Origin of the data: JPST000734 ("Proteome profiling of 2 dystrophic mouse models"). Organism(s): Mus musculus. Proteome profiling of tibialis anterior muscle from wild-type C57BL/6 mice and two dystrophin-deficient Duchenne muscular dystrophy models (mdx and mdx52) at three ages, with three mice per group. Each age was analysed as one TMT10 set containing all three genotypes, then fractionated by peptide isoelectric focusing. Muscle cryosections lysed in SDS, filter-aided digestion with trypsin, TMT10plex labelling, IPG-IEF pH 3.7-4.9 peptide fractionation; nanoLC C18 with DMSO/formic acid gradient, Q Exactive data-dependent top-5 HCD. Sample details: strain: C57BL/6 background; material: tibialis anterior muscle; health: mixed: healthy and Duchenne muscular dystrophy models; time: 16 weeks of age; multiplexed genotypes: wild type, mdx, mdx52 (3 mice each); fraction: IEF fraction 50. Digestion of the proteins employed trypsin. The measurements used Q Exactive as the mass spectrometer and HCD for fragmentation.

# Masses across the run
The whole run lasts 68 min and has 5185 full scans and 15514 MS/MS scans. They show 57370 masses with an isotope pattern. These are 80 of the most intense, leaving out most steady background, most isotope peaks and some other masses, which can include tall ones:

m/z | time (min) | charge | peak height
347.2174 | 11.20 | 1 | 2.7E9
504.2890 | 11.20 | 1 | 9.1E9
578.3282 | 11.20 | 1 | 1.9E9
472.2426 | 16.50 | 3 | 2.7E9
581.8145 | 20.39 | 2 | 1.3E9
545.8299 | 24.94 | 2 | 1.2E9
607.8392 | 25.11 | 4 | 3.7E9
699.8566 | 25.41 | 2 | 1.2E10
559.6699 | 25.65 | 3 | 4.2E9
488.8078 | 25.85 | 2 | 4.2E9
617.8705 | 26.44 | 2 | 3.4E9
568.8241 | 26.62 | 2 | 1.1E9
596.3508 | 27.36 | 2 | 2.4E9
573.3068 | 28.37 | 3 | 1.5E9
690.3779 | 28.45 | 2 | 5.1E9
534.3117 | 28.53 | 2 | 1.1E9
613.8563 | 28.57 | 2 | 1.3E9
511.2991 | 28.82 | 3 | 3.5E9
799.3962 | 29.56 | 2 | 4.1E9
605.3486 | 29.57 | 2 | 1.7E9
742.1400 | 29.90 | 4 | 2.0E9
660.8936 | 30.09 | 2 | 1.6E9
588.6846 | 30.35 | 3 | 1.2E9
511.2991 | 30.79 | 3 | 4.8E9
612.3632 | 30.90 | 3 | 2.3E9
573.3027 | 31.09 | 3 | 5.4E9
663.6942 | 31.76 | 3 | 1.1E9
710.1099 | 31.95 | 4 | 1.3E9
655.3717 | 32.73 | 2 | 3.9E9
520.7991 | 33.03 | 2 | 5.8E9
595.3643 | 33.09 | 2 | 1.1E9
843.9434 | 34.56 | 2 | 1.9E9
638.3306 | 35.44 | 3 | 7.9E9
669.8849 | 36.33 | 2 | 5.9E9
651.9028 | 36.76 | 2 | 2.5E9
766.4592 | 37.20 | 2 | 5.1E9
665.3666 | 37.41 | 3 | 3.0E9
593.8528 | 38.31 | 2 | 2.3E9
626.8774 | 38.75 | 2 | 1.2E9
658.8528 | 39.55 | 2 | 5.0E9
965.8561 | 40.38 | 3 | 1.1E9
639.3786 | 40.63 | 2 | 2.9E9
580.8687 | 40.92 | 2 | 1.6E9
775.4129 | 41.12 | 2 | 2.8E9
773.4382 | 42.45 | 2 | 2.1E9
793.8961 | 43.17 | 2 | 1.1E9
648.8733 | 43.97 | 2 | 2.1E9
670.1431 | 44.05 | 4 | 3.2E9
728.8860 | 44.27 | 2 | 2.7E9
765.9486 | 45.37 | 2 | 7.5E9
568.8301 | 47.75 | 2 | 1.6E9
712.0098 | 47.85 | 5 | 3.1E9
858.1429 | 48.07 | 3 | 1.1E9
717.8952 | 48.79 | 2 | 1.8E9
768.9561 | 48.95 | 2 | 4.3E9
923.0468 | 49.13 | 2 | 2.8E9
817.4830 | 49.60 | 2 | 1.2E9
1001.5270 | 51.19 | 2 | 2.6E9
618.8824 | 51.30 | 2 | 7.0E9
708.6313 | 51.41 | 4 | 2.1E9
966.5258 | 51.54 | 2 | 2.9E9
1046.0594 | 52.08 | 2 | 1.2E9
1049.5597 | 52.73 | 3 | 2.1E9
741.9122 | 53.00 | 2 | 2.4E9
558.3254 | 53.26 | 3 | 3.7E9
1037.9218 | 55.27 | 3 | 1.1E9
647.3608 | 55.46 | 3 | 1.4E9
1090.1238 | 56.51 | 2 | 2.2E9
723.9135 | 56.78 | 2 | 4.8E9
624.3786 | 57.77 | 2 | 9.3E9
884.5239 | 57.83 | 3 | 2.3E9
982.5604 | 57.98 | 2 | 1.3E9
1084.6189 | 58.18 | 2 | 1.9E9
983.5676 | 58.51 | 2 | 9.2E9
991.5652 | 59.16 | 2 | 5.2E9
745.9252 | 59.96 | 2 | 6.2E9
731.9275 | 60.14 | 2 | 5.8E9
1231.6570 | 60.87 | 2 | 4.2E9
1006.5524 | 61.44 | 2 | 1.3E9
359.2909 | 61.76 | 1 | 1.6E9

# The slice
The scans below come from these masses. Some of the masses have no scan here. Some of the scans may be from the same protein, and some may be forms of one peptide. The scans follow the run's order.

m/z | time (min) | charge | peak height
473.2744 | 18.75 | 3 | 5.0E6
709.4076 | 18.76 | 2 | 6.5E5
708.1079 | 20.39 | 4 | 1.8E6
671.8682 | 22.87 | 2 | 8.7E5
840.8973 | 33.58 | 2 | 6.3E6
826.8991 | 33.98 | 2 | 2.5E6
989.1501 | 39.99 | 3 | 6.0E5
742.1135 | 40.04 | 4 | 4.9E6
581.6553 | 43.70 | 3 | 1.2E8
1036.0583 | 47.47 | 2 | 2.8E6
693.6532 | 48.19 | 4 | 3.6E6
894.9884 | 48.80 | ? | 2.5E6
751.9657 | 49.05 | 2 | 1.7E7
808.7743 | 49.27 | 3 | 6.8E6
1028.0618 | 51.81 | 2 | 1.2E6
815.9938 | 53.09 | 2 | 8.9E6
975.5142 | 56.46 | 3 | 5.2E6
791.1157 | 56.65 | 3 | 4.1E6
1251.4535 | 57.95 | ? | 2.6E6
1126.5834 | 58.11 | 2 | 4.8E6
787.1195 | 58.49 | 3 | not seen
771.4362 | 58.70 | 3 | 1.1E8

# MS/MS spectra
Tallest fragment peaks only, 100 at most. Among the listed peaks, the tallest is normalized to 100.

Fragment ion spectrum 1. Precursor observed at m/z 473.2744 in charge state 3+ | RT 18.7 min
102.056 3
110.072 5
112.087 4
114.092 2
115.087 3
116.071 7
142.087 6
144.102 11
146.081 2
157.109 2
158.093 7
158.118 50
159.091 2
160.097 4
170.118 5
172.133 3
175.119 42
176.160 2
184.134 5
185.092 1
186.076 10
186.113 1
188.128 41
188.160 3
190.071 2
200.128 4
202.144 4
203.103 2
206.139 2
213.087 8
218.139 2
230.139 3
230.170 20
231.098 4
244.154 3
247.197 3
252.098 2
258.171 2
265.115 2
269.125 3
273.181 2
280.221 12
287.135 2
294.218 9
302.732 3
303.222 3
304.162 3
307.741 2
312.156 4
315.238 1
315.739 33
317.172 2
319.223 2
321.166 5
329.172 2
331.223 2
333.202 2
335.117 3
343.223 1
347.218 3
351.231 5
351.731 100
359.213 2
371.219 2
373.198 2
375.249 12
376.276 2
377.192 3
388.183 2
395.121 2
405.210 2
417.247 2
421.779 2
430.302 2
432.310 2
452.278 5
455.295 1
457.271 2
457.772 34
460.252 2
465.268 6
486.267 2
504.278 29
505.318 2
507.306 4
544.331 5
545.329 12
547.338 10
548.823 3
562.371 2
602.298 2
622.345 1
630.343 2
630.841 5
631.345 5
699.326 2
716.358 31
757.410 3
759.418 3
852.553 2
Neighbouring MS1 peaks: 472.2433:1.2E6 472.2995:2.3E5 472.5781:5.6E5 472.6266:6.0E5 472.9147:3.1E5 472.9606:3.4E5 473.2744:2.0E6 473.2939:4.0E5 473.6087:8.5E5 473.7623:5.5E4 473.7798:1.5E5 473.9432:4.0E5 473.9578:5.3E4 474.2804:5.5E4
Fragment ions: 102.056: Imm-E | 112.087: Imm-R-NH3 | 157.109: y1-H2O | 158.093: y1-NH3 | 175.119: y1 | 230.170: intact tag | 287.135: y2-NH3 | 294.218: b1++ | 304.162: y2 | 312.156: internal PDV | 351.731: b2++ | 388.183: y3-NH3 | 405.210: y3 | 457.772: b4++ | 486.267: y4-H2O | 504.278: y4 | 507.306: b5++ | 548.823: b6-H2O++ | 622.345: b7++ | 699.326: y6-NH3 | 716.358: y6
Best candidate: [+229.1629]-K[+229.1629]DPDVTER
Est. probability: 99%
From: Supervillin (Svil, Q8K4L3)

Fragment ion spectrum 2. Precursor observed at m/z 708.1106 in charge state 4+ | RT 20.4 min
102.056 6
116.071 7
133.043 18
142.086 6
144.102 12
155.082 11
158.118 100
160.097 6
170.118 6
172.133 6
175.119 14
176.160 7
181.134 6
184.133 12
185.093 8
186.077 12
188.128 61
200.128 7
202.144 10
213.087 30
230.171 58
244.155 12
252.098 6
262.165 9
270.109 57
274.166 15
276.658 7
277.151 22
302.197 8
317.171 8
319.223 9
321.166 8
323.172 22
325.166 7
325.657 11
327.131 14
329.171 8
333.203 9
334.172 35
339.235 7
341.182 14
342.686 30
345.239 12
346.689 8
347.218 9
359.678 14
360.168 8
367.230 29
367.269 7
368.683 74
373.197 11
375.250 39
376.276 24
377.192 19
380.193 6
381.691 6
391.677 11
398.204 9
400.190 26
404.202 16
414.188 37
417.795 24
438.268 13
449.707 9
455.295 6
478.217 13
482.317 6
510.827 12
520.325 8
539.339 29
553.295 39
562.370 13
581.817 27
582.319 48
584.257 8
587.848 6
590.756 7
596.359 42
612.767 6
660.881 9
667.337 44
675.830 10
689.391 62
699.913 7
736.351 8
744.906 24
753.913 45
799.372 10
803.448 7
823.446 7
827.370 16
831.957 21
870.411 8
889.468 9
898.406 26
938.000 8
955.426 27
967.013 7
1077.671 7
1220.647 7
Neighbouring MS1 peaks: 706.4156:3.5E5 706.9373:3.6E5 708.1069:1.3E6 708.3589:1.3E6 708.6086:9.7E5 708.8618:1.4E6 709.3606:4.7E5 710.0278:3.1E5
Fragment ions: 102.056: Imm-E | 133.043: Imm-C(cam) | 230.171: intact tag | 270.109: internal GPD | 277.151: b3++ | 325.166: b4-H2O++ | 325.657: b4-NH3++ | 327.131: internal GPDG | 334.172: b4++ | 339.235: a1 | 367.230: b1 | 367.269: y2++ | 376.276: y1 | 414.188: b5++ | 417.795: y3++ | 438.268: b2 | 449.707: b6++ | 478.217: b7++ | 482.317: y4++ | 510.827: y5++ | 539.339: y6++ | 553.295: b3 | 584.257: b9++ | 587.848: y7-NH3++ | 596.359: y7++ | 612.767: b10++ | 660.881: y8++ | 667.337: b4 | 689.391: y9++ | 744.906: y10-H2O++ | 753.913: y10++ | 799.372: a5 | 803.448: y11++ | 823.446: y12-NH3++ | 827.370: b5 | 831.957: y12++ | 870.411: a6 | 889.468: y13++ | 898.406: b6 | 938.000: y14++ | 955.426: b7 | 1077.671: y6
Best candidate: [+229.1629]-HADNC[+57.0215]AGPDGVEGENGGETK[+229.1629]K[+229.1629]
Est. probability: 99%
From: Transcriptional repressor CTCF (Ctcf, Q61164)

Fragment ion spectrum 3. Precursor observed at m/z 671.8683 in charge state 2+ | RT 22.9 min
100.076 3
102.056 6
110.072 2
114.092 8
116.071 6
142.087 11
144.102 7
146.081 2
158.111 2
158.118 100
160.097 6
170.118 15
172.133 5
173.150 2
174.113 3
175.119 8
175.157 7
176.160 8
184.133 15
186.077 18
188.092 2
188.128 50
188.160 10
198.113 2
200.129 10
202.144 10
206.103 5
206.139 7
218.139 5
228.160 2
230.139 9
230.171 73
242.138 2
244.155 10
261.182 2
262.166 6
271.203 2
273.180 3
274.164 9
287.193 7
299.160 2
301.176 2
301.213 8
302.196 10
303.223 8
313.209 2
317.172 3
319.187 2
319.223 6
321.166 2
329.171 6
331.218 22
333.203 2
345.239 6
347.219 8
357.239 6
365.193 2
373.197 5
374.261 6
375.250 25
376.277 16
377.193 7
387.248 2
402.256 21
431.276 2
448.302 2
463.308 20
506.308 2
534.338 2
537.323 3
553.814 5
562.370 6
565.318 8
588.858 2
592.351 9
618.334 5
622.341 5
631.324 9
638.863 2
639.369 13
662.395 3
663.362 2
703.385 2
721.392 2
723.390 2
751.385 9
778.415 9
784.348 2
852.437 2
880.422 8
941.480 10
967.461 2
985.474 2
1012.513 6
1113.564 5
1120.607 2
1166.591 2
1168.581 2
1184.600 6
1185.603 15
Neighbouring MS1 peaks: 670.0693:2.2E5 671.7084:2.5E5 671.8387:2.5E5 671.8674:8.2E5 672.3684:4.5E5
Fragment ions: 102.056: Imm-E | 230.171: intact tag | 303.223: a1 | 331.218: b1 | 374.261: a2 | 376.277: y1 | 402.256: b2 | 463.308: y2 | 537.323: a3 | 565.318: b3 | 592.351: y3 | 622.341: b4 | 703.385: y4-H2O | 721.392: y4 | 723.390: a5 | 751.385: b5 | 778.415: y5 | 852.437: a6 | 880.422: b6 | 941.480: y6 | 967.461: b7 | 1012.513: y7
Best candidate: [+229.1629]-TAYGEESK[+229.1629]
Est. probability: 99%
From: Immunoglobulin-like and fibronectin type III domain-containing protein 1 (Igfn1, Q3KNY0)

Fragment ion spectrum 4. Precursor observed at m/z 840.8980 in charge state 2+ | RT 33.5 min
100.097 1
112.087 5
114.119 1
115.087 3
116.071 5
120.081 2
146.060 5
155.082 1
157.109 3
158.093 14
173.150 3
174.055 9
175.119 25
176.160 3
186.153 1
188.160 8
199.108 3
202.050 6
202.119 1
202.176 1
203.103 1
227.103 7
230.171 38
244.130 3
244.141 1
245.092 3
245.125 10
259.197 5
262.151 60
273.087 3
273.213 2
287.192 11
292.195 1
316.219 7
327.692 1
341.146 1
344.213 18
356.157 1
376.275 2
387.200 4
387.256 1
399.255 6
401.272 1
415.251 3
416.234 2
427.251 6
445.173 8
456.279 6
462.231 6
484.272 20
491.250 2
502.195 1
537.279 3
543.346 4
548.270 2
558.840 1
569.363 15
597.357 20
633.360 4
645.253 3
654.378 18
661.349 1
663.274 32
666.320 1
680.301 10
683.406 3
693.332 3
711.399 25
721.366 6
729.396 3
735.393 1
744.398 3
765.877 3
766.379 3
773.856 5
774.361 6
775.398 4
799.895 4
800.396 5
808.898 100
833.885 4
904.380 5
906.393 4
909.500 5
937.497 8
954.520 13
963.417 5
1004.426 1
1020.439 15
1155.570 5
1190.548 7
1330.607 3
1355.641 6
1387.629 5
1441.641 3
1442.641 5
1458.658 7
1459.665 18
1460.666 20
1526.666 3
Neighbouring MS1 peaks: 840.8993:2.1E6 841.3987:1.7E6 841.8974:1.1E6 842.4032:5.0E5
Fragment ions: 112.087: Imm-R-NH3 | 157.109: y1-H2O | 158.093: y1-NH3 | 175.119: y1 | 230.171: intact tag | 244.141: y2-H2O | 245.125: y2-NH3 | 259.197: a1 | 262.151: y2 | 287.192: b1 | 316.219: a2 | 341.146: internal GGPE | 344.213: b2 | 427.251: b3-CH4SO | 445.173: internal PEW[+31.9898] | 462.231: y4 | 484.272: b4-CH4SO | 491.250: b3 | 502.195: internal GPEW[+31.9898] | 548.270: b4 | 597.357: b5-CH4SO | 633.360: a5 | 645.253: internal PEW[+31.9898]AE | 654.378: b6-CH4SO | 661.349: b5 | 663.274: y5-NH3 | 680.301: y5 | 711.399: b7-CH4SO | 775.398: b7 | 808.898: precursor-CH4SO++ | 906.393: y7 | 937.497: b9-CH4SO | 963.417: y8 | 1020.439: y9 | 1155.570: b10-CH4SO | 1190.548: y11 | 1330.607: y13-CH4SO | 1355.641: b12-CH4SO
Best candidate: [+229.1629]-GGM[+15.9949]GLGGPEW[+31.9898]AESR
Est. probability: 90%
From: Immunoglobulin-like and fibronectin type III domain-containing protein 1 (Igfn1, Q3KNY0)

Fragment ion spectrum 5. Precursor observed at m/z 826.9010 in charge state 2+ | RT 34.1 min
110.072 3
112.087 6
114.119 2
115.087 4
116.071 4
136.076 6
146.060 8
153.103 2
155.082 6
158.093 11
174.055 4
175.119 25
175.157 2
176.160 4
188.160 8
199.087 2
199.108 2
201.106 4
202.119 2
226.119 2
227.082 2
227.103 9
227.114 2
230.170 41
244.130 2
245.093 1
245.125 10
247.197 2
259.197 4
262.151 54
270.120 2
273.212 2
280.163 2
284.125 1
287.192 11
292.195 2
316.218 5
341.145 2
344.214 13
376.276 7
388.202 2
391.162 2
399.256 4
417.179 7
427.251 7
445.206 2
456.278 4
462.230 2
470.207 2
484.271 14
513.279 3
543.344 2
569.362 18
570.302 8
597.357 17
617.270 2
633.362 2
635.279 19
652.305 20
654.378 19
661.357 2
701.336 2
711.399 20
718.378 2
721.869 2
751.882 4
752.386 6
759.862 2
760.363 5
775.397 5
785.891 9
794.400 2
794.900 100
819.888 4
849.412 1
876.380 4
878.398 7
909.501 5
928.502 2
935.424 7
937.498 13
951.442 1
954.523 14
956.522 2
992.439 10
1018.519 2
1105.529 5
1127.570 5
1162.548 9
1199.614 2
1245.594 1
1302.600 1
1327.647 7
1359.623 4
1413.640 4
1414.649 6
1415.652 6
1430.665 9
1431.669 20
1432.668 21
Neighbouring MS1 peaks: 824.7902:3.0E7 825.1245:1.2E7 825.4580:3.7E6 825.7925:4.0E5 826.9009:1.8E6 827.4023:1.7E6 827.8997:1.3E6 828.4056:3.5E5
Relative to scan 4, the neutral mass is about 27.99 Da lighter. Recurring here: that scan's b1, b2, b5, b7, y1, y2 and y4. Shifted by that mass: scan 4's y5 to 652.305, y7 to 878.398, y8 to 935.424, y9 to 992.439, y11 to 1162.548.
Fragment ions: 112.087: Imm-R-NH3 | 158.093: y1-NH3 | 175.119: y1 | 230.170: intact tag | 245.125: y2-NH3 | 259.197: a1 | 262.151: y2 | 284.125: internal GPE | 287.192: b1 | 316.218: a2 | 341.145: internal GGPE | 344.214: b2 | 391.162: internal EW[+3.9949]A | 417.179: internal PEW[+3.9949] | 427.251: b3-CH4SO | 445.206: y4-NH3 | 462.230: y4 | 484.271: b4-CH4SO | 597.357: b5-CH4SO | 633.362: a5 | 635.279: y5-NH3 | 652.305: y5 | 654.378: b6-CH4SO | 661.357: b5 | 711.399: b7-CH4SO | 718.378: b6 | 775.397: b7 | 794.900: precursor-CH4SO++ | 878.398: y7 | 935.424: y8 | 937.498: b9-CH4SO | 992.439: y9 | 1105.529: y10 | 1127.570: b10-CH4SO | 1162.548: y11 | 1245.594: y12-CH4SO | 1302.600: y13-CH4SO | 1327.647: b12-CH4SO
Best candidate: [+229.1629]-GGM[+15.9949]GLGGPEW[+3.9949]AESR
Est. probability: 90%
From: Immunoglobulin-like and fibronectin type III domain-containing protein 1 (Igfn1, Q3KNY0)

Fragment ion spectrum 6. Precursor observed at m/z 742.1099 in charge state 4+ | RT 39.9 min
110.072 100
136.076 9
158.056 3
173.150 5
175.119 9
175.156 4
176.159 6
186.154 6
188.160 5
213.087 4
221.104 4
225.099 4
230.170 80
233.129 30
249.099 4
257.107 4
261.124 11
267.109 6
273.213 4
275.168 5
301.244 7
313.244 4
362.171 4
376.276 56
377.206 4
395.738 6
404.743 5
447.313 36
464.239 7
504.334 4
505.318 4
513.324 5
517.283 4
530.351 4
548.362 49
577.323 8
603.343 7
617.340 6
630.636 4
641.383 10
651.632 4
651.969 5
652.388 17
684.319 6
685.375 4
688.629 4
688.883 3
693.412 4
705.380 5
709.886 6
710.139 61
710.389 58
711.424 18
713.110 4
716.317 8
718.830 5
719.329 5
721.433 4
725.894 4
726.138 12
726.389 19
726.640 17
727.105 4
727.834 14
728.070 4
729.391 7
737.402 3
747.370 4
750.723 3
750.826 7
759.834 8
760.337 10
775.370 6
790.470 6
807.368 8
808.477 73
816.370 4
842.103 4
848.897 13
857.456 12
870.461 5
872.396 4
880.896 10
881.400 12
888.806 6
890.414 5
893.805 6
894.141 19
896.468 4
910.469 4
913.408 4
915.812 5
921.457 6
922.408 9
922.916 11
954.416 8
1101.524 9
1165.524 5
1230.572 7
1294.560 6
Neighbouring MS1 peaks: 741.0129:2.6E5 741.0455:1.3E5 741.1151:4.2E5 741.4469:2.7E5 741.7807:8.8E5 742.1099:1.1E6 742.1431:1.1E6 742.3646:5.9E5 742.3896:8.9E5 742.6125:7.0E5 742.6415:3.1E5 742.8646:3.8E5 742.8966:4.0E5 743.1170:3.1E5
Fragment ions: 110.072: Imm-H | 136.076: Imm-Y | 225.099: internal HS | 230.170: intact tag | 233.129: internal PY-CO | 249.099: internal EH-H2O | 261.124: internal PY | 267.109: internal EH | 362.171: internal PYT | 376.276: y1 | 377.206: b1 | 395.738: y5-H2O++ | 404.743: y5++ | 447.313: y2 | 464.239: b2 | 513.324: b3-CH4SO | 530.351: y3-H2O | 548.362: y3 | 577.323: b3 | 641.383: b4-CH4SO | 693.412: y4-H2O | 705.380: b4 | 711.424: y4 | 716.317: b10++ | 750.826: b11-H2O++ | 759.834: b11++ | 760.337: b11++ isotope | 790.470: y5-H2O | 807.368: b12-H2O++ | 808.477: y5 | 816.370: b12++ | 857.456: b6-CH4SO | 880.896: b13++ | 881.400: b13++ isotope | 921.457: b6 | 954.416: b14++ | 1101.524: b8-CH4SO | 1165.524: b8 | 1230.572: b9-CH4SO | 1294.560: b9
Best candidate: [+229.1629]-M[+15.9949]SLQTDEDEHSIEM[+15.9949]HLPYTAK[+229.1629]
Est. probability: 90%
From: Protein MEMO1 (Memo1, Q91VH6)

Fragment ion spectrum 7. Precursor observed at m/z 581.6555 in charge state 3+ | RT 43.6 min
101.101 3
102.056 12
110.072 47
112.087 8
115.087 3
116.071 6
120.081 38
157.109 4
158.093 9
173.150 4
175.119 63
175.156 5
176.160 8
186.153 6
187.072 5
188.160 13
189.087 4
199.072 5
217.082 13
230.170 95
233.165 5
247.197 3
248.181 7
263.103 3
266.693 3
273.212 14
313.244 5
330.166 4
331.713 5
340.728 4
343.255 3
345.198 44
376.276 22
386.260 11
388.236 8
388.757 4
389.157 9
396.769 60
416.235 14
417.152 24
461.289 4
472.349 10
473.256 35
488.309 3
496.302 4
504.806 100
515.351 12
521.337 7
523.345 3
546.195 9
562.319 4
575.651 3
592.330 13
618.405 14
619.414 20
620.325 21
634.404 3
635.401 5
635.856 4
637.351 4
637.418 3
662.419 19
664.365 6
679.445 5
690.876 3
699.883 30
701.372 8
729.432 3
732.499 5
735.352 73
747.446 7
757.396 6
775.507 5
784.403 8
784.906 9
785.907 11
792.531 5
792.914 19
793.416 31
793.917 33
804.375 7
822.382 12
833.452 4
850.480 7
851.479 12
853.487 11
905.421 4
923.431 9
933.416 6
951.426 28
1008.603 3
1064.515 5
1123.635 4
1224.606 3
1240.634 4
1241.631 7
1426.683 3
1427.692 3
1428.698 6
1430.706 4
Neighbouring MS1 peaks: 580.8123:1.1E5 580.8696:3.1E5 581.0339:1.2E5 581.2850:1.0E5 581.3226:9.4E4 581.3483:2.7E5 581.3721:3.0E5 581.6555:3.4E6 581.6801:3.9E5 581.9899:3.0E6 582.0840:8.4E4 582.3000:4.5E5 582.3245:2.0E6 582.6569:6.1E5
Fragment ions: 102.056: Imm-E | 112.087: Imm-R-NH3 | 120.081: Imm-F | 157.109: y1-H2O | 158.093: y1-NH3 | 175.119: y1 | 189.087: internal SE-CO | 199.072: internal SE-H2O | 217.082: internal SE | 230.170: intact tag | 263.103: internal FD | 266.693: y2++ | 330.166: internal SEI | 331.713: y3-NH3++ | 345.198: b1 | 388.236: a2 | 396.769: y4++ | 416.235: b2 | 461.289: y5++ | 473.256: b3 | 504.806: y6++ | 515.351: y2-NH3 | 562.319: y7++ | 575.651: precursor-H2O+++ | 592.330: a4 | 620.325: b4 | 635.856: y8++ | 662.419: y3-NH3 | 664.365: y9++ | 679.445: y3 | 690.876: y10-H2O++ | 699.883: y10++ | 735.352: b5 | 775.507: y4-NH3 | 792.531: y4 | 804.375: b6-H2O | 822.382: b6 | 923.431: a7 | 933.416: b7-H2O | 951.426: b7 | 1008.603: y6 | 1064.515: b8 | 1123.635: y7
Best candidate: [+229.1629]-DAGFDSEIFK[+229.1629]R
Est. probability: 99%
From: Myomesin-3 (Myom3, A2ABU4)

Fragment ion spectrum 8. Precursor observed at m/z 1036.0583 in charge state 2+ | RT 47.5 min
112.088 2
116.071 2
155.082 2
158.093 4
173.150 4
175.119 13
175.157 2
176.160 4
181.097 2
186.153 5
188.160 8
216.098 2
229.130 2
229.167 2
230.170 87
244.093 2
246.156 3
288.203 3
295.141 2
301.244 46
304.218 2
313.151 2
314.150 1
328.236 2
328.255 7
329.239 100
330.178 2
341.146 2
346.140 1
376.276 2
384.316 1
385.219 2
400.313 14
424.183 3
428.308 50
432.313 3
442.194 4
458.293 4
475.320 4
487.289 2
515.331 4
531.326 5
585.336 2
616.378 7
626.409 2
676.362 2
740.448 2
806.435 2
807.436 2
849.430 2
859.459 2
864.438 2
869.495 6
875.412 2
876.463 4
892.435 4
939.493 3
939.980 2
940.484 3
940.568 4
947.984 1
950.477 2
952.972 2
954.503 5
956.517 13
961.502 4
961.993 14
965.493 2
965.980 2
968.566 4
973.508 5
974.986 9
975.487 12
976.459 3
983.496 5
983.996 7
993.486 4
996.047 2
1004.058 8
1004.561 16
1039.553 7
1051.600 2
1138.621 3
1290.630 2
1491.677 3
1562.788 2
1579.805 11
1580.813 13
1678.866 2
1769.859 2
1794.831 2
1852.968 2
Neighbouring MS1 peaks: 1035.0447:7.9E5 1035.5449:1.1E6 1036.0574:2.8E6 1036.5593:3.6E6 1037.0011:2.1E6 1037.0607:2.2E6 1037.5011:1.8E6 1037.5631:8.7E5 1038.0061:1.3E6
Fragment ions: 112.088: Imm-R-NH3 | 155.082: internal PG | 158.093: y1-NH3 | 175.119: y1 | 216.098: internal TN | 230.170: intact tag | 244.093: internal NE | 288.203: y2 | 295.141: internal PTN-H2O | 301.244: a1 | 313.151: internal PTN | 329.239: b1 | 341.146: internal PGGE | 385.219: y3-NH3 | 400.313: a2 | 428.308: b2 | 442.194: internal PTNE | 515.331: y4 | 616.378: y5 | 626.409: b4 | 740.448: b5 | 859.459: y8 | 869.495: b6 | 939.493: y9-NH3 | 940.568: a7 | 956.517: y9 | 968.566: b7 | 1004.058: precursor-CH4SO++ | 1004.561: precursor-CH4SO++ isotope | 1039.553: y10-CH4SO | 1051.600: b8-CH4SO | 1138.621: y11-CH4SO | 1579.805: y15-CH4SO | 1580.813: y15-CH4SO isotope
Best candidate: [+229.1629]-VVPTNEVM[+15.9949]PGGETLNLR
Est. probability: 99%
From: Intermembrane lipid transfer protein VPS13A (Vps13a, Q5H8C4)

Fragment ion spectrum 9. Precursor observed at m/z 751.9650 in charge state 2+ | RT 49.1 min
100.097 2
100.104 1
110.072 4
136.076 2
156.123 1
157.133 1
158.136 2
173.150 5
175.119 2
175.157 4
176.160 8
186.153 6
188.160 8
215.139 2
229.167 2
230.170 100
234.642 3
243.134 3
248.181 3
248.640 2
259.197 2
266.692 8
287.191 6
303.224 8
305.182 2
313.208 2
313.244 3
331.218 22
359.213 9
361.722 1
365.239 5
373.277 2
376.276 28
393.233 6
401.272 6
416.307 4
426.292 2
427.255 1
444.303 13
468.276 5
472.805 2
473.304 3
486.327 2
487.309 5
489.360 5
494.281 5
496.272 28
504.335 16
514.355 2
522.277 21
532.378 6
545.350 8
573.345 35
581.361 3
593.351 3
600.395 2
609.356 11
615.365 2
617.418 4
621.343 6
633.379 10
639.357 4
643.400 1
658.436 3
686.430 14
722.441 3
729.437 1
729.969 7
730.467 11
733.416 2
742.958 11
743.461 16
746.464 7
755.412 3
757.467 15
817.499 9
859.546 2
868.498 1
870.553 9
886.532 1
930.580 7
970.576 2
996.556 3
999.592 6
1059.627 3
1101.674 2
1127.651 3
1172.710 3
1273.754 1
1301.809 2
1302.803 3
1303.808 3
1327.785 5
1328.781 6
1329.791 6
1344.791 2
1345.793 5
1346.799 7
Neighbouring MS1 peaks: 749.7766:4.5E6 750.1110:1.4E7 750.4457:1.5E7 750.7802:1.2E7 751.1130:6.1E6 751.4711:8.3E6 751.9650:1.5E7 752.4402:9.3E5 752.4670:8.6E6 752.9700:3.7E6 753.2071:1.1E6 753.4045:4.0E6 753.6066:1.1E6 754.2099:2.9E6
Fragment ions: 230.170: intact tag | 303.224: a1 | 331.218: b1 | 376.276: y1 | 416.307: a2 | 426.292: b2-H2O | 427.255: internal LEIA | 444.303: b2 | 486.327: y2-H2O | 487.309: y2-NH3 | 504.335: y2 | 545.350: a3 | 573.345: b3 | 615.365: y3-H2O | 633.379: y3 | 658.436: a4 | 686.430: b4 | 729.437: y4-NH3 | 742.958: precursor-H2O++ | 743.461: precursor-H2O++ isotope | 746.464: y4 | 757.467: b5 | 817.499: y5 | 870.553: b6 | 930.580: y6 | 999.592: b7 | 1059.627: y7 | 1127.651: b8 | 1172.710: y8
Best candidate: [+229.1629]-TLEIALEQK[+229.1629]
Est. probability: 99%
From: ELKS/Rab6-interacting/CAST family member 1 (Erc1, Q99MI1)

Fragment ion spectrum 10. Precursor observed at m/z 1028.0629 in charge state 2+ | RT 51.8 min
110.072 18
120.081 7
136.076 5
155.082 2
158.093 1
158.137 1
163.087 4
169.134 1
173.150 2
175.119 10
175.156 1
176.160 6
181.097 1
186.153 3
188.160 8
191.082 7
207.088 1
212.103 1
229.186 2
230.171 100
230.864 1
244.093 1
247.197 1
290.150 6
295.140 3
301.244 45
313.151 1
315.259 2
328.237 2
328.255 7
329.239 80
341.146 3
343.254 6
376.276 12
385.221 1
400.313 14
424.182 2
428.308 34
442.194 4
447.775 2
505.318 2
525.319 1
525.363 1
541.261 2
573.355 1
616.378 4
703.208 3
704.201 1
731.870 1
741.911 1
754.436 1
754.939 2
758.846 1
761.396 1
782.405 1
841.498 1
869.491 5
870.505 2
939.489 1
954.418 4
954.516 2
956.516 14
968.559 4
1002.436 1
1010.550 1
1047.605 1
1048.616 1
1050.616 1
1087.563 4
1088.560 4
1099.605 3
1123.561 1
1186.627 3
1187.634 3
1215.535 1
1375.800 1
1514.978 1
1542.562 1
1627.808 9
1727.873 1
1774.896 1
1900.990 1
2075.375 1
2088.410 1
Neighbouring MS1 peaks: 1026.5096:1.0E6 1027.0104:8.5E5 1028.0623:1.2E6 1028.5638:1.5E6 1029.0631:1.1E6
Relative to scan 8, the neutral mass is about 15.99 Da lighter. The peaks in common include that scan's b1, b2, b6, b7, y1, y5 and y9.
Fragment ions: 155.082: internal PG | 158.093: y1-NH3 | 175.119: y1 | 212.103: internal PGG | 230.171: intact tag | 244.093: internal NE | 295.140: internal PTN-H2O | 301.244: a1 | 313.151: internal PTN | 329.239: b1 | 341.146: internal PGGE | 385.221: y3-NH3 | 400.313: a2 | 428.308: b2 | 442.194: internal PTNE | 525.363: b3 | 541.261: internal PTNEV | 616.378: y5 | 841.498: a6 | 869.491: b6 | 939.489: y9-NH3 | 956.516: y9 | 968.559: b7 | 1087.563: y10 | 1088.560: y10 isotope | 1099.605: b8 | 1186.627: y11 | 1187.634: y11 isotope | 1627.808: y15
Best candidate: [+229.1629]-VVPTNEVMPGGETLNLR
Est. probability: 99%
From: Intermembrane lipid transfer protein VPS13A (Vps13a, Q5H8C4)

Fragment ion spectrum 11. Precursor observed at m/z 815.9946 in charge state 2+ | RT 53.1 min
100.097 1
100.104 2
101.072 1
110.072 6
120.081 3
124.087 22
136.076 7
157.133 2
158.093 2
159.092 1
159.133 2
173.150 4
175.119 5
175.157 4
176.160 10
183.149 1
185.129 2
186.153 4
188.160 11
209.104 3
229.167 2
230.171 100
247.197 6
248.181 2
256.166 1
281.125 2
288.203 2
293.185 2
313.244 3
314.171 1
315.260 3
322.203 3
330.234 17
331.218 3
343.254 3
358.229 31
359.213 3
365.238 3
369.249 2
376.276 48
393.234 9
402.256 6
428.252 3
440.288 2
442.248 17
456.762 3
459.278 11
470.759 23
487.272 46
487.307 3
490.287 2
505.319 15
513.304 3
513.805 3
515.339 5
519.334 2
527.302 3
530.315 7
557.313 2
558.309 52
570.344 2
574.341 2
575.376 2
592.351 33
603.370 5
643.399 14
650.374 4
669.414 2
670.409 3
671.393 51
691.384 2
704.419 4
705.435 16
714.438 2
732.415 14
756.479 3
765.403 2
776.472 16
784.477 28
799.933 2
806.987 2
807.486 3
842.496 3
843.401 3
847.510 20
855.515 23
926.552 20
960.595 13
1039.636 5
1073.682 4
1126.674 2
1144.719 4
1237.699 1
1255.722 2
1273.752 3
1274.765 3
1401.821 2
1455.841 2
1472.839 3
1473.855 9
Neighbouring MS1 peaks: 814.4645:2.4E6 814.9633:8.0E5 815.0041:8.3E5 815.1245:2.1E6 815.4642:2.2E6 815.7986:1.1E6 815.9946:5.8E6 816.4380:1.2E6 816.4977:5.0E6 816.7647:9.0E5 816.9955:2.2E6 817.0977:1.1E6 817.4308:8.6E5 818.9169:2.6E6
Fragment ions: 101.072: Imm-Q | 157.133: internal AL-CO | 185.129: internal AL | 230.171: intact tag | 256.166: internal LAA | 314.171: internal EAL | 330.234: a1 | 358.229: b1 | 369.249: internal ALLA | 376.276: y1 | 459.278: a2 | 487.272: b2 | 487.307: y2-H2O | 505.319: y2 | 530.315: a3 | 558.309: b3 | 574.341: y3-H2O | 592.351: y3 | 643.399: a4 | 671.393: b4 | 705.435: y4 | 756.479: a5 | 776.472: y5 | 784.477: b5 | 806.987: precursor-H2O++ | 807.486: precursor-NH3++ | 847.510: y6 | 855.515: b6 | 926.552: b7 | 960.595: y7 | 1039.636: b8 | 1073.682: y8 | 1126.674: b9 | 1144.719: y9 | 1237.699: b10-H2O | 1255.722: b10 | 1273.752: y10 | 1274.765: y10 isotope
Best candidate: [+229.1629]-QEALLAAISEK[+229.1629]
Est. probability: 99%
From: ELKS/Rab6-interacting/CAST family member 1 (Erc1, Q99MI1) (or a close relative)

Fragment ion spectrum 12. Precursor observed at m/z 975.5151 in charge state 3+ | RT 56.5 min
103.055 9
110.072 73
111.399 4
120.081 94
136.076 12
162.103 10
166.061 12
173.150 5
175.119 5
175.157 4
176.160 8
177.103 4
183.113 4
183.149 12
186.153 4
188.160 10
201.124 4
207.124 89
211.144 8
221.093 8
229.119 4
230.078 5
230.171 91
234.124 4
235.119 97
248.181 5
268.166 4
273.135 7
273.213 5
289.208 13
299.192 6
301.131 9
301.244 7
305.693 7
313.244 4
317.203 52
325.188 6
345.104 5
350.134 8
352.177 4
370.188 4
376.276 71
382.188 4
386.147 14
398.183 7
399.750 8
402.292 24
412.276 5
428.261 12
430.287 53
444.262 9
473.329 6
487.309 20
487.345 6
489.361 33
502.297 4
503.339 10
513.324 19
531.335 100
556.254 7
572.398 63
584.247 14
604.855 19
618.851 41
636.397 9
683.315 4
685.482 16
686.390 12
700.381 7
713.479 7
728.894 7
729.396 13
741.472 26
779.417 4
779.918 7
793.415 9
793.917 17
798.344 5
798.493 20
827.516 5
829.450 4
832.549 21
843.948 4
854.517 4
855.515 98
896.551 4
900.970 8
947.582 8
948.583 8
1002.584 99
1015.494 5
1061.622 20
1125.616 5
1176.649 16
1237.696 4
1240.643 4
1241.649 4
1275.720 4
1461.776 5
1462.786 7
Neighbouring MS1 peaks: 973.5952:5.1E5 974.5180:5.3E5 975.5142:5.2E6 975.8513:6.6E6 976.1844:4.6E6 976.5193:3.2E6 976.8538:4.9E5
Fragment ions: 110.072: Imm-H | 120.081: Imm-F | 136.076: Imm-Y | 183.149: internal PL-CO | 201.124: internal EV-CO | 207.124: internal PH-CO | 211.144: internal PL | 221.093: internal YG | 229.119: internal EV | 230.078: internal N[+0.9840]N | 230.171: intact tag | 235.119: internal PH | 268.166: internal PLG | 273.135: internal HY-CO | 289.208: a1 | 301.131: internal HY | 317.203: b1 | 325.188: internal PLGG | 345.104: internal N[+0.9840]ND | 350.134: internal YGE | 376.276: y1 | 382.188: internal FPH | 398.183: internal PHY | 402.292: a2 | 412.276: b2-H2O | 430.287: b2 | 489.361: y2 | 503.339: a3 | 513.324: b3-H2O | 531.335: b3 | 572.398: y3-CH4SO | 584.247: internal PHYGE | 618.851: b10++ | 636.397: y3 | 683.315: internal PHYGEV | 685.482: y4-CH4SO | 700.381: b11++ | 713.479: a5 | 728.894: b12++ | 741.472: b5 | 793.415: b13++ | 793.917: b13++ isotope | 798.493: b6 | 827.516: a7 | 832.549: y5-CH4SO | 855.515: b7 | 896.551: y5 | 947.582: y6-CH4SO | 948.583: y6-CH4SO isotope | 1002.584: b8 | 1061.622: y7-CH4SO | 1125.616: y7 | 1176.649: y8-CH4SO | 1240.643: y8 | 1241.649: y8 isotope | 1275.720: y9-CH4SO | 1461.776: y11-CH4SO | 1462.786: y11-CH4SO isotope
Best candidate: [+229.1629]-SITPLGGFPHYGEVN[+0.9840]NDFIM[+15.9949]LK[+229.1629]
Est. probability: 85%
From: Large ribosomal subunit protein uL3-like (Rpl3l, E9PWZ3)

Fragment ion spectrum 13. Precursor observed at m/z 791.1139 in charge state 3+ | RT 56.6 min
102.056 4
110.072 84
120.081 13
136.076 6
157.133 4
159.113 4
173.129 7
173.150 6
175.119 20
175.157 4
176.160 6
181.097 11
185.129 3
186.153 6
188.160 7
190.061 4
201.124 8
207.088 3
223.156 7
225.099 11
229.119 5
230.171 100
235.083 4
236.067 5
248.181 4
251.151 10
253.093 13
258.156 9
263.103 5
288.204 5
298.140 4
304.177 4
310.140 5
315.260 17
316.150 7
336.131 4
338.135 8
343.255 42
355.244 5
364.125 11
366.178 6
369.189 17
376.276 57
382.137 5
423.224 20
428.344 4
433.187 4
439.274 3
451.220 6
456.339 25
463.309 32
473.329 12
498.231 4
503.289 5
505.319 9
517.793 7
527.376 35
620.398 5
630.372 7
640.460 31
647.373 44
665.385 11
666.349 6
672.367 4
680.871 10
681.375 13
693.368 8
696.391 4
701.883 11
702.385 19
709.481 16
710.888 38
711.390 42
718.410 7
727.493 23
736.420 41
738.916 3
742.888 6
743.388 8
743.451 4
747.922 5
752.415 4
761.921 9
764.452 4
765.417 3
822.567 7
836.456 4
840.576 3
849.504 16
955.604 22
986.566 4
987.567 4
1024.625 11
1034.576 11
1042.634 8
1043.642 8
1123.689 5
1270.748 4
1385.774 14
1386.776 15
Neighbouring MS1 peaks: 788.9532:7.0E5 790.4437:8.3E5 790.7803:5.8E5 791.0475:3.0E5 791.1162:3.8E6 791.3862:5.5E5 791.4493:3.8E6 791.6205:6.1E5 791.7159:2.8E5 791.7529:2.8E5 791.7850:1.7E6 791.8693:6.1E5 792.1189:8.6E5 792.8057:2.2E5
Fragment ions: 102.056: Imm-E | 110.072: Imm-H | 157.133: internal IA-CO | 173.129: internal LS-CO | 185.129: internal IA | 201.124: internal LS | 223.156: y2-H2O++ | 225.099: internal DH-CO | 229.119: internal ID | 230.171: intact tag | 251.151: internal HL | 253.093: internal DH | 298.140: internal SID-H2O | 315.260: a1 | 316.150: internal SID | 343.255: b1 | 364.125: internal EDH-H2O | 366.178: internal DHL | 376.276: y1 | 382.137: internal EDH | 428.344: a2 | 456.339: b2 | 463.309: y2 | 527.376: b3 | 640.460: b4 | 647.373: y3-H2O | 665.385: y3 | 709.481: b5-H2O | 718.410: y4-H2O | 727.493: b5 | 736.420: y4 | 761.921: b12++ | 822.567: b6-H2O | 840.576: b6 | 849.504: y5 | 955.604: b7 | 986.566: y6 | 987.567: y6 isotope | 1024.625: b8-H2O | 1042.634: b8 | 1043.642: b8 isotope | 1123.689: b9-H2O | 1270.748: b10 | 1385.774: b11 | 1386.776: b11 isotope
Best candidate: [+229.1629]-LIALSIDSVEDHLAW[+15.9949]SK[+229.1629]
Est. probability: 90%
From: Peroxiredoxin-6 (Prdx6, O08709)

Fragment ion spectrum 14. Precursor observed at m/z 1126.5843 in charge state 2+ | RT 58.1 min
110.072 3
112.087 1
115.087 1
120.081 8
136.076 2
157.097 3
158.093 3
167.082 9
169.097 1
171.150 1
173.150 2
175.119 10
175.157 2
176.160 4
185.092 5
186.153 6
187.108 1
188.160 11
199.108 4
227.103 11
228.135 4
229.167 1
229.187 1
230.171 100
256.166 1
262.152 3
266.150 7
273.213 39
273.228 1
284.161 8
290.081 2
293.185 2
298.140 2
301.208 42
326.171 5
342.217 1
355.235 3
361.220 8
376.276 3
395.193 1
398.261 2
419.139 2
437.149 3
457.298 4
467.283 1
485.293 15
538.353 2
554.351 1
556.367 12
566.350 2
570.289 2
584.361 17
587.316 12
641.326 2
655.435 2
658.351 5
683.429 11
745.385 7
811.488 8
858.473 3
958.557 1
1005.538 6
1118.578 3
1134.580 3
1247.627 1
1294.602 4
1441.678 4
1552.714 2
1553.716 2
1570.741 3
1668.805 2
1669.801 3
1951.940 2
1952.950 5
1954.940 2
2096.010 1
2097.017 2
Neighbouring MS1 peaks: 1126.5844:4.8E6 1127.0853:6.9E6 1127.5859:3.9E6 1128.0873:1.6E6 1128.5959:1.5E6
Fragment ions: 112.087: Imm-R-NH3 | 120.081: Imm-F | 157.097: internal PS-CO | 158.093: y1-NH3 | 167.082: internal PS-H2O | 169.097: internal AP | 175.119: y1 | 185.092: internal PS | 187.108: internal SV | 199.108: internal PE-CO | 227.103: internal PE | 228.135: internal VQ | 230.171: intact tag | 262.152: y2 | 266.150: internal PSV-H2O | 273.213: a1 | 284.161: internal PSV | 290.081: internal C[+57.0215]E | 298.140: internal APE | 301.208: b1 | 326.171: internal PEV | 361.220: y3 | 398.261: b2 | 419.139: internal FC[+57.0215]E-H2O | 437.149: internal FC[+57.0215]E | 457.298: a3 | 467.283: b3-H2O | 485.293: b3 | 556.367: a4 | 566.350: b4-H2O | 570.289: y5-NH3 | 584.361: b4 | 587.316: y5 | 641.326: y6-NH3 | 655.435: a5 | 658.351: y6 | 683.429: b5 | 745.385: y7 | 811.488: b6 | 858.473: y8 | 958.557: b7 | 1005.538: y9 | 1118.578: b8 | 1134.580: y10 | 1247.627: b9 | 1294.602: y11 | 1441.678: y12 | 1552.714: y13-NH3 | 1553.716: y13-NH3 isotope | 1668.805: y14 | 1669.801: y14 isotope
Best candidate: [+229.1629]-APSVVQFC[+57.0215]EFLSAPEVSR
Est. probability: 99%
From: Ankyrin repeat and SOCS box protein 2 (Asb2, Q8K0L0)

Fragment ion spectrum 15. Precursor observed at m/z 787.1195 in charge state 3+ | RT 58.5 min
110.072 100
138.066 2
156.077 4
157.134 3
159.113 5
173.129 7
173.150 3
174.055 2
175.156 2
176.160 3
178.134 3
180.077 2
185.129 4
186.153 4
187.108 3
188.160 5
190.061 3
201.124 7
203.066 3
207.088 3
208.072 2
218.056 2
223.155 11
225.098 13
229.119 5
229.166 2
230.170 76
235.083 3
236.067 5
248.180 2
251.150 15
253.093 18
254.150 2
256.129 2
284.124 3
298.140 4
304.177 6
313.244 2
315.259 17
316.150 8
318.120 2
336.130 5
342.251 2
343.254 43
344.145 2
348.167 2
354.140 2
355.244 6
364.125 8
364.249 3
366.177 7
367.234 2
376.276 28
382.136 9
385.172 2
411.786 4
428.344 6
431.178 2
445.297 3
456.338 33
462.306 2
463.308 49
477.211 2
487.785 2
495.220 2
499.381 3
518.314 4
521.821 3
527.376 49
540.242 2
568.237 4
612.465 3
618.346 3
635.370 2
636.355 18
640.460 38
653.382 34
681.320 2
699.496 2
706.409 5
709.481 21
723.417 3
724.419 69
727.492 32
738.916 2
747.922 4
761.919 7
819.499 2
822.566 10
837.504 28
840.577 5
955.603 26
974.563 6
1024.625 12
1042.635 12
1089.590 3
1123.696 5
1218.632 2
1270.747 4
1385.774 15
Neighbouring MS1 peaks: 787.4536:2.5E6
Against scan 13, the neutral mass is about 11.98 Da lighter. Recurring here: that scan's b6, b7, b8, b10, b11, b12++, y1 and y2. Moved by the same mass: scan 13's y4 to 724.419, y5 to 837.504, y6 to 974.563.
Fragment ions: 110.072: Imm-H | 157.134: internal IA-CO | 159.113: internal SV-CO | 173.129: internal LS-CO | 185.129: internal IA | 187.108: internal SV | 201.124: internal LS | 203.066: internal DS | 223.155: y2-H2O++ | 225.098: internal DH-CO | 229.119: internal ID | 230.170: intact tag | 251.150: internal HL | 253.093: internal DH | 298.140: internal SID-H2O | 315.259: a1 | 316.150: internal SID | 343.254: b1 | 344.145: internal VED | 364.125: internal EDH-H2O | 366.177: internal DHL | 376.276: y1 | 382.136: internal EDH | 428.344: a2 | 431.178: internal DSVE | 445.297: y2-H2O | 456.338: b2 | 463.308: y2 | 487.785: y6++ | 495.220: internal EDHL | 499.381: a3 | 527.376: b3 | 612.465: a4 | 635.370: y3-H2O | 636.355: y3-NH3 | 640.460: b4 | 653.382: y3 | 699.496: a5 | 706.409: y4-H2O | 709.481: b5-H2O | 724.419: y4 | 727.492: b5 | 761.919: b12++ | 819.499: y5-H2O | 822.566: b6-H2O | 837.504: y5 | 840.577: b6 | 955.603: b7 | 974.563: y6 | 1024.625: b8-H2O | 1042.635: b8 | 1089.590: y7 | 1123.696: b9-H2O | 1218.632: y8 | 1270.747: b10 | 1385.774: b11
Best candidate: [+229.1629]-LIALSIDSVEDHLAW[+3.9949]SK[+229.1629]
Est. probability: 90%
From: Peroxiredoxin-6 (Prdx6, O08709)

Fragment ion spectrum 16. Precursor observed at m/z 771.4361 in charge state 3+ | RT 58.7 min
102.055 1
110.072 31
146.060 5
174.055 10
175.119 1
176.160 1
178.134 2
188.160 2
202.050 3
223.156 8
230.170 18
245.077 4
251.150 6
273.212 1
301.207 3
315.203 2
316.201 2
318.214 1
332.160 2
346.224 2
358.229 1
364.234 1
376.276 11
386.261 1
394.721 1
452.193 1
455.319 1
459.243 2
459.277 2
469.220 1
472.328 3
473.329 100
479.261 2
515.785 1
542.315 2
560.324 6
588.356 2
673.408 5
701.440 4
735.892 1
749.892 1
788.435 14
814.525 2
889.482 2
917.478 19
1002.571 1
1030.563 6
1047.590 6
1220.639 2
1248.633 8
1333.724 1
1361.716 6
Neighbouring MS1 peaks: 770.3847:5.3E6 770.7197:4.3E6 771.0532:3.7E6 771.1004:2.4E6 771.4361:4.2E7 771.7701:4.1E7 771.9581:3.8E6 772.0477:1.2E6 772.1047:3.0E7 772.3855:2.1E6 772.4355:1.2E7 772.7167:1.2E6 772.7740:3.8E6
Fragment ions: 102.055: Imm-E | 110.072: Imm-H | 223.156: internal LH-CO | 230.170: intact tag | 245.077: internal DE | 251.150: internal LH | 273.212: a1 | 301.207: b1 | 332.160: internal IW[+31.9898] | 358.229: b2 | 364.234: internal LHI | 376.276: y1 | 455.319: y2-H2O | 459.277: b3 | 469.220: internal W[+31.9898]LH | 473.329: y2 | 479.261: internal HILD | 542.315: b4-H2O | 560.324: b4 | 588.356: y3 | 673.408: b5 | 701.440: y4 | 749.892: b11++ | 788.435: b6 | 814.525: y5 | 889.482: a7 | 917.478: b7 | 1002.571: a8 | 1030.563: b8 | 1220.639: a9 | 1248.633: b9 | 1333.724: a10 | 1361.716: b10
Best candidate: [+229.1629]-AGTTLDEIW[+31.9898]LHILDPK[+229.1629]
Est. probability: 90%
From: Myomesin-3 (Myom3, A2ABU4)

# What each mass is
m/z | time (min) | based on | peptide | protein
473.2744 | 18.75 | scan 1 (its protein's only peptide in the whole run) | [+229.1629]-K[+229.1629]DPDVTER | Svil (rests on one peptide)
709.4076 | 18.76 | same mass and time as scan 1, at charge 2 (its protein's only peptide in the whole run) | [+229.1629]-K[+229.1629]DPDVTER | Svil (rests on one peptide)
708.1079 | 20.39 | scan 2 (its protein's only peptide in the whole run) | [+229.1629]-HADNC[+57.0215]AGPDGVEGENGGETK[+229.1629]K[+229.1629] | Ctcf (rests on one peptide)
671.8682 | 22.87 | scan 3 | [+229.1629]-TAYGEESK[+229.1629] | Igfn1
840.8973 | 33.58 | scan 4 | [+229.1629]-GGM[+15.9949]GLGGPEW[+31.9898]AESR | Igfn1
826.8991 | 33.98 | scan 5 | [+229.1629]-GGM[+15.9949]GLGGPEW[+3.9949]AESR | Igfn1
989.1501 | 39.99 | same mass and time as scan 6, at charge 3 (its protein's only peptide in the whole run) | [+229.1629]-M[+15.9949]SLQTDEDEHSIEM[+15.9949]HLPYTAK[+229.1629] | Memo1 (rests on one peptide)
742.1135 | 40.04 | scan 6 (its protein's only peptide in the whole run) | [+229.1629]-M[+15.9949]SLQTDEDEHSIEM[+15.9949]HLPYTAK[+229.1629] | Memo1 (rests on one peptide)
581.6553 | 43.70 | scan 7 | [+229.1629]-DAGFDSEIFK[+229.1629]R | Myom3
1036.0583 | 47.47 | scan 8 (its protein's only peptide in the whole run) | [+229.1629]-VVPTNEVM[+15.9949]PGGETLNLR | Vps13a (rests on one peptide)
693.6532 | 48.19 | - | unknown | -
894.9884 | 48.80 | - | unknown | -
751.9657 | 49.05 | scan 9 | [+229.1629]-TLEIALEQK[+229.1629] | Erc1
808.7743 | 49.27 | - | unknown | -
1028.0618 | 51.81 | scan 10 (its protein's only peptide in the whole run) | [+229.1629]-VVPTNEVMPGGETLNLR | Vps13a (rests on one peptide)
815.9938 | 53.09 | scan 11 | [+229.1629]-QEALLAAISEK[+229.1629] | Erc1 (or a close relative)
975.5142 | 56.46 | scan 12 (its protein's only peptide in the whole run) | [+229.1629]-SITPLGGFPHYGEVN[+0.9840]NDFIM[+15.9949]LK[+229.1629] | Rpl3l (rests on one peptide)
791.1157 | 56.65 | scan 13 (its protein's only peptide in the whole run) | [+229.1629]-LIALSIDSVEDHLAW[+15.9949]SK[+229.1629] | Prdx6 (rests on one peptide)
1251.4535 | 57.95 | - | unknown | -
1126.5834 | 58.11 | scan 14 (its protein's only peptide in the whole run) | [+229.1629]-APSVVQFC[+57.0215]EFLSAPEVSR | Asb2 (rests on one peptide)
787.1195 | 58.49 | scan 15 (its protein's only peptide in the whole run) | [+229.1629]-LIALSIDSVEDHLAW[+3.9949]SK[+229.1629] | Prdx6 (rests on one peptide)
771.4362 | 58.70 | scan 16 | [+229.1629]-AGTTLDEIW[+31.9898]LHILDPK[+229.1629] | Myom3

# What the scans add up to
- Scans 3, 4 and 5: 2 peptides of Immunoglobulin-like and fibronectin type III domain-containing protein 1 (Igfn1, Q3KNY0). These scans cover residues 1078-1091 and 1365-1372 of its 2849 residues.
- Scans 7 and 16: 2 peptides of Myomesin-3 (Myom3, A2ABU4). These scans cover residues 254-264 and 1271-1286 of its 1439 residues.
- Scans 9 and 11: 2 peptides of ELKS/Rab6-interacting/CAST family member 1 (Erc1, Q99MI1). These scans cover residues 698-706 and 932-942 of its 1120 residues. 1 of the peptides could also come from a close relative.